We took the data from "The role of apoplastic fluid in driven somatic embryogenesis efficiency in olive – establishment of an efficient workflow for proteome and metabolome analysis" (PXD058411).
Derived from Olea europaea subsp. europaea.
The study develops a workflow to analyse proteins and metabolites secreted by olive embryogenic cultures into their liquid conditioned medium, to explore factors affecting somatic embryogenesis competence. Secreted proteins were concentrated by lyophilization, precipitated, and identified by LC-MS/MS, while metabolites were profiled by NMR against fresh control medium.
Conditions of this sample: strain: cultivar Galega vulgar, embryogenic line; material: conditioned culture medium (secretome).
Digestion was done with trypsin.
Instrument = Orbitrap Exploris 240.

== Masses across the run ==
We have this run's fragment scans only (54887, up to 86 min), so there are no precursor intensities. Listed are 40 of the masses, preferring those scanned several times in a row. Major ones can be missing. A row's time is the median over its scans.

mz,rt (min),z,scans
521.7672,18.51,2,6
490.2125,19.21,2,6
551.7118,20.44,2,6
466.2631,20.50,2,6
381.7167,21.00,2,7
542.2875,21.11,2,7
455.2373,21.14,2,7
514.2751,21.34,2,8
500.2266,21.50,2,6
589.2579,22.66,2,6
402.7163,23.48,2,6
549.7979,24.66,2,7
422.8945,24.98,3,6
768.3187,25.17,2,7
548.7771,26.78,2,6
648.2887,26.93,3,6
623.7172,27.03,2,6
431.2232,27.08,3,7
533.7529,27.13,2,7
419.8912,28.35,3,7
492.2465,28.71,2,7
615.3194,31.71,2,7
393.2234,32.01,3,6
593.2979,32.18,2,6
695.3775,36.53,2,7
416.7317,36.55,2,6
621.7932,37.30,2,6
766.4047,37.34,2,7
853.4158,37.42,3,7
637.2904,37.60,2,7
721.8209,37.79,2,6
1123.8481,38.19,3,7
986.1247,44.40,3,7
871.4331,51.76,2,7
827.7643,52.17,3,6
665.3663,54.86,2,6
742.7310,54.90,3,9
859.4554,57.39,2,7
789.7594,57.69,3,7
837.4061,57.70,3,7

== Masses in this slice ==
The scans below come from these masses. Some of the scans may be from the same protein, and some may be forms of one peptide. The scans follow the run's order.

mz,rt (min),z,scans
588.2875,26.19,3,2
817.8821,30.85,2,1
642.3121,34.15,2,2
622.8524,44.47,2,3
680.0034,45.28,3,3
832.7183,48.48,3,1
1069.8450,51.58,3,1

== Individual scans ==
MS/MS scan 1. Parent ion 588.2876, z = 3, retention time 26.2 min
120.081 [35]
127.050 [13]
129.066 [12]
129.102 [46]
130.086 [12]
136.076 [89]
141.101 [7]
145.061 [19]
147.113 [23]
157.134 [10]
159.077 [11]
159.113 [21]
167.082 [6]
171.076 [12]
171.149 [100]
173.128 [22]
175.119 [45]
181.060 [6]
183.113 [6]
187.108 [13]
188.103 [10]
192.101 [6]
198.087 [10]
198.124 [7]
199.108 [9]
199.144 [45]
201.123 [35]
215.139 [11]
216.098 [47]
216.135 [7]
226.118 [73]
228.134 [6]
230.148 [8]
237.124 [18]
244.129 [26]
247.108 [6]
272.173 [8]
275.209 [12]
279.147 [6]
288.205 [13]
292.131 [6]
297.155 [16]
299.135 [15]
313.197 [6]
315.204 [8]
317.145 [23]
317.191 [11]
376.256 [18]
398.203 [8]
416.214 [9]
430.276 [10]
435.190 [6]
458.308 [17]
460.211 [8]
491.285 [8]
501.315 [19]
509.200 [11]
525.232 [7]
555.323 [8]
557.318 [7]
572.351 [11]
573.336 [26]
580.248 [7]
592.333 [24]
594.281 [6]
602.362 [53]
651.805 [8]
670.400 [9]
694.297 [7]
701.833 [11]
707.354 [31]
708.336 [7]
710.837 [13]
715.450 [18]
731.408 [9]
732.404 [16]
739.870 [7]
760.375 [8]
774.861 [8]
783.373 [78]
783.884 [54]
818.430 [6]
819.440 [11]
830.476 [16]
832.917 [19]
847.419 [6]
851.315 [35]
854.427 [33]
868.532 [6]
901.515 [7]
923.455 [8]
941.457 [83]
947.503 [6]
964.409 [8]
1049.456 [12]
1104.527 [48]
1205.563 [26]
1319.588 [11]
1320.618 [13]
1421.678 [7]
Proposed peptide: GSVVTNTYSFDTDTKK
Certainty: near certain
Assignments:
imm(F)	120.08
b2-H2O	127.05
y1-H2O	129.10
y1-NH3	130.09
imm(Y)	136.08
b2	145.06
y1	147.11
a3	216.14
b3-H2O	226.12
b3	244.13
y2	275.21
internal TNT-H2O	299.14
internal TNT	317.15
y3	376.26
internal VTNT	416.21
y4	491.29
y5	592.33
y10-H2O²⁺	594.28
y11-NH3²⁺	651.81
y12-H2O²⁺	701.83
y6	707.35
y12²⁺	710.84
y13²⁺	760.38
y7	854.43
y8-H2O	923.46
y8	941.46
y9	1104.53
y10	1205.56
y11	1319.59

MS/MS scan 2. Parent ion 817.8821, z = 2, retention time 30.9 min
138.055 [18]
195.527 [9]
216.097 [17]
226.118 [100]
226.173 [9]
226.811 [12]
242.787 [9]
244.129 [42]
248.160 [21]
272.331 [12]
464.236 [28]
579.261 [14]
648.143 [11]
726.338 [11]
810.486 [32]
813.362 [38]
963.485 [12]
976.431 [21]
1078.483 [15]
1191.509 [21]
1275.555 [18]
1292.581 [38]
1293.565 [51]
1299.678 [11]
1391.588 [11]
Against scan 1, the neutral mass is about 128.09 Da lighter. Shared peaks include that scan's b3. Moved by the same mass: scan 1's y3 to 248.16 (y2 here), y5 to 464.24 (y4 here), y6 to 579.26 (y5 here), y7 to 726.34 (y6 here), y8 to 813.36 (y7 here).
Proposed peptide: GSVVTNTYSFDTDTK
Certainty: near certain
Assignments:
internal TN	216.10
b3-H2O	226.12
b3	244.13
y2	248.16
y4	464.24
y5	579.26
y6	726.34
y7	813.36
y8	976.43
y10	1191.51
y11-NH3	1275.56
y11	1292.58

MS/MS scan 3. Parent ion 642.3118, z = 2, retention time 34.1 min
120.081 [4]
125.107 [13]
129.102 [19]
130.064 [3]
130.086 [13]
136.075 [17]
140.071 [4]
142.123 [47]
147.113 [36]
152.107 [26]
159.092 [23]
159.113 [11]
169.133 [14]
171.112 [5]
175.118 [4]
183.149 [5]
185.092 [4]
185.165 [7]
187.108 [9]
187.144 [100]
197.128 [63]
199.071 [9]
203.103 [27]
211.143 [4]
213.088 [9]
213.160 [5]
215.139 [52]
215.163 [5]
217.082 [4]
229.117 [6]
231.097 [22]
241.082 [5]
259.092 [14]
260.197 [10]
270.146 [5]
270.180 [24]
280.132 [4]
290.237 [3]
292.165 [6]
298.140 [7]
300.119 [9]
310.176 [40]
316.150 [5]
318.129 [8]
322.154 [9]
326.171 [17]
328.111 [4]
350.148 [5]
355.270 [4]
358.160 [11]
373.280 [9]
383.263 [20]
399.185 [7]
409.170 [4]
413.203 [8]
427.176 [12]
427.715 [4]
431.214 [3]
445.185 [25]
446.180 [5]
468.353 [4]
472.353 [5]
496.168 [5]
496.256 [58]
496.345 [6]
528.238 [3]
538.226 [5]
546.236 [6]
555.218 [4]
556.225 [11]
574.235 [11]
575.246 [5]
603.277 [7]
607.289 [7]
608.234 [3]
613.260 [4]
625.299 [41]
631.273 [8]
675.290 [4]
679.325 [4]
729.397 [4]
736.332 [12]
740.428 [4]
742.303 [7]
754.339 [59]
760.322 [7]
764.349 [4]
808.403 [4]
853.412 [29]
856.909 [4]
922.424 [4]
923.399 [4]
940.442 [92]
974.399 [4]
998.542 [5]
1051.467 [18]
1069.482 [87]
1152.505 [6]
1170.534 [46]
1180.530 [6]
Proposed peptide: LTESVEEWYK
Certainty: near certain
Assignments:
y1-H2O	129.10
y1-NH3	130.09
imm(Y)	136.08
y1	147.11
imm(W)	159.09
internal SV-CO	159.11
internal SV	187.11
a2	187.14
b2-H2O	197.13
internal ES-H2O	199.07
internal TE-CO	203.10
internal TE-H2O	213.09
b2	215.14
internal ES	217.08
internal VE	229.12
internal TE	231.10
internal EE-H2O	241.08
internal EE	259.09
y2-H2O	292.17
internal ESV-H2O	298.14
internal TES-H2O	300.12
y2	310.18
internal ESV	316.15
internal TES	318.13
internal WY-CO	322.15
b3-H2O	326.17
internal WY	350.15
internal VEE	358.16
b4-H2O	413.20
b4	431.21
y3	496.26
y4-H2O	607.29
internal EEWY	608.23
y4	625.30
y5-H2O	736.33
y5	754.34
y6	853.41
y7-H2O	922.42
y7	940.44
y8-H2O	1051.47
y8	1069.48
y9	1170.53

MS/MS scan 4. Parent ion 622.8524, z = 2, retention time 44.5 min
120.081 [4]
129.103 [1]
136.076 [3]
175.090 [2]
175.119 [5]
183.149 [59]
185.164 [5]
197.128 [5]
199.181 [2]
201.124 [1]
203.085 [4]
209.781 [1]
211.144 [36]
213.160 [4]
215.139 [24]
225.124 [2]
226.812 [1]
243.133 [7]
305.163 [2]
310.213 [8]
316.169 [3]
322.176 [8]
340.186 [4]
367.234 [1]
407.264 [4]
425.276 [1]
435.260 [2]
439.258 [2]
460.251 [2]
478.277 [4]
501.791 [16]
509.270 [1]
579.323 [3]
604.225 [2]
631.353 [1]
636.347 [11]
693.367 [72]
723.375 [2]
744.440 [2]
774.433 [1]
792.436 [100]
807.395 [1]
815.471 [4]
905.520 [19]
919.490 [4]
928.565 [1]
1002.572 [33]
Proposed peptide: ELPIVGGTGVFR
Certainty: near certain
Assignments:
imm(F)	120.08
y1	175.12
internal LP-CO	183.15
internal IV-CO	185.16
internal LP	211.14
internal IV	213.16
a2	215.14
b2-H2O	225.12
b2	243.13
y2-NH3	305.16
internal PIV	310.21
b3-H2O	322.18
b3	340.19
internal PIVG	367.23
b4-H2O	435.26
y4	478.28
y10²⁺	501.79
y5	579.32
y6	636.35
y7	693.37
y8	792.44
y9	905.52
y10	1002.57

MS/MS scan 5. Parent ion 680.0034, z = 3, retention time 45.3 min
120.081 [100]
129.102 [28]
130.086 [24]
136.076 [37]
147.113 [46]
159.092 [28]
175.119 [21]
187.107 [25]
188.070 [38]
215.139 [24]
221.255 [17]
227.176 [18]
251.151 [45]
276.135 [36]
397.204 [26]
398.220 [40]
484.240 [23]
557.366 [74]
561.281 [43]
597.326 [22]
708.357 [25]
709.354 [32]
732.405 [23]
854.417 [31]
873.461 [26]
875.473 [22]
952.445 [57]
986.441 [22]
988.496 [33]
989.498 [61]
Proposed peptide: LHFYFQDVN(deam)GGSDPTVLK
Certainty: very likely
Assignments:
imm(F)	120.08
y1-H2O	129.10
y1-NH3	130.09
imm(Y)	136.08
y1	147.11
b2	251.15
internal FQ	276.14
b3	398.22
y5	557.37
b4	561.28
b5	708.36
y9	873.46
y10	988.50

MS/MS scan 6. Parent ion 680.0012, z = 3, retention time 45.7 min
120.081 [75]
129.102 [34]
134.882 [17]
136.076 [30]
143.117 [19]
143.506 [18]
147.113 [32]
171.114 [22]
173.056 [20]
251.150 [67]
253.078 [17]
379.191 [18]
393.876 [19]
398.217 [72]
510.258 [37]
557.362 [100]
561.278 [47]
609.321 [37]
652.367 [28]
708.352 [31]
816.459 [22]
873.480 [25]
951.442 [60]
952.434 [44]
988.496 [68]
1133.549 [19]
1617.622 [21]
Same precursor as scan 5 and at about the same time. The peaks in common include scan 5's b2, b3, b4, b5, y1, y5, y9 and y10.
Proposed peptide: LHFYFQDVN(deam)GGSDPTVLK
Certainty: very likely
Assignments:
imm(F)	120.08
y1-H2O	129.10
imm(Y)	136.08
y1	147.11
internal N(deam)G	173.06
b2	251.15
b3	398.22
y5	557.36
b4	561.28
b5	708.35
y8	816.46
y9	873.48
b7	951.44
y10	988.50

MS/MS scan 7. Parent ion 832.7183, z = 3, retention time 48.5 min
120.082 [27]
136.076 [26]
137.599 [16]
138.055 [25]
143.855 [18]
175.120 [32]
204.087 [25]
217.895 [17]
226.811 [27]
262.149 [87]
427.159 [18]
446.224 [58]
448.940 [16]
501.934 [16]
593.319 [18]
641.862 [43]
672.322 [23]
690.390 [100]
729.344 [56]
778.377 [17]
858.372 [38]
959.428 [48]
Proposed peptide: SATSFGQVSMVDDLVTEGPEPDSK
Certainty: very likely
Assignments:
imm(F)	120.08
y4	446.22
y6	672.32
y7	729.34
b8	778.38
y8	858.37
y9	959.43

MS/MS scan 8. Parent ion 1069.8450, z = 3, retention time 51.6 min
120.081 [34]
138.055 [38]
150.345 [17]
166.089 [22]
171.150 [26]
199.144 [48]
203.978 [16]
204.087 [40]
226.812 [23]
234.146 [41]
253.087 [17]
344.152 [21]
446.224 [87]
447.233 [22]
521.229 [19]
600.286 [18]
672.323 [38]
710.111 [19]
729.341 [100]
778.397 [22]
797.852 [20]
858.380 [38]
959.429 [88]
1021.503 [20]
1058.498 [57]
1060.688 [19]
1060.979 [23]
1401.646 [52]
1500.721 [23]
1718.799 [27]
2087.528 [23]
Proposed peptide: VVEPTANSATSFGQVSMVDDLVTEGPEPDSK with an M+1 precursor
Certainty: very likely
Assignments:
imm(F)	120.08
a2	171.15
b2	199.14
y2	234.15
y4	446.22
y6	672.32
y7	729.34
y8	858.38
y9	959.43
y10	1058.50
y13	1401.65
y14	1500.72
y16	1718.80

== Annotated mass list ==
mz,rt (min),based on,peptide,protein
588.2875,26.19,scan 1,GSVVTNTYSFDTDTKK,Dirigent protein (A0A8S0SI36)
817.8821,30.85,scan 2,GSVVTNTYSFDTDTK,Dirigent protein (A0A8S0SI36)
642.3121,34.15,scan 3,LTESVEEWYK,Dirigent protein (A0A8S0SI36)
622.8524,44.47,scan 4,ELPIVGGTGVFR,Dirigent protein (A0A8S0SI36)
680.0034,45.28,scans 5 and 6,LHFYFQDVN(deam)GGSDPTVLK,Dirigent protein (A0A8S0SI36)
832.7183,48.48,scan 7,SATSFGQVSMVDDLVTEGPEPDSK,Dirigent protein (A0A8S0SI36)
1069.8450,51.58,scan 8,VVEPTANSATSFGQVSMVDDLVTEGPEPDSK with an M+1 precursor,Dirigent protein (A0A8S0SI36)

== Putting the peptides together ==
- Scans 1, 2, 3, 4, 5, 6, 7 and 8: 7 peptides of Dirigent protein (OLEA9_A045932, A0A8S0SI36). These scans cover residues 68-77, 89-137, 188-199 and 203-218 of its 234 residues.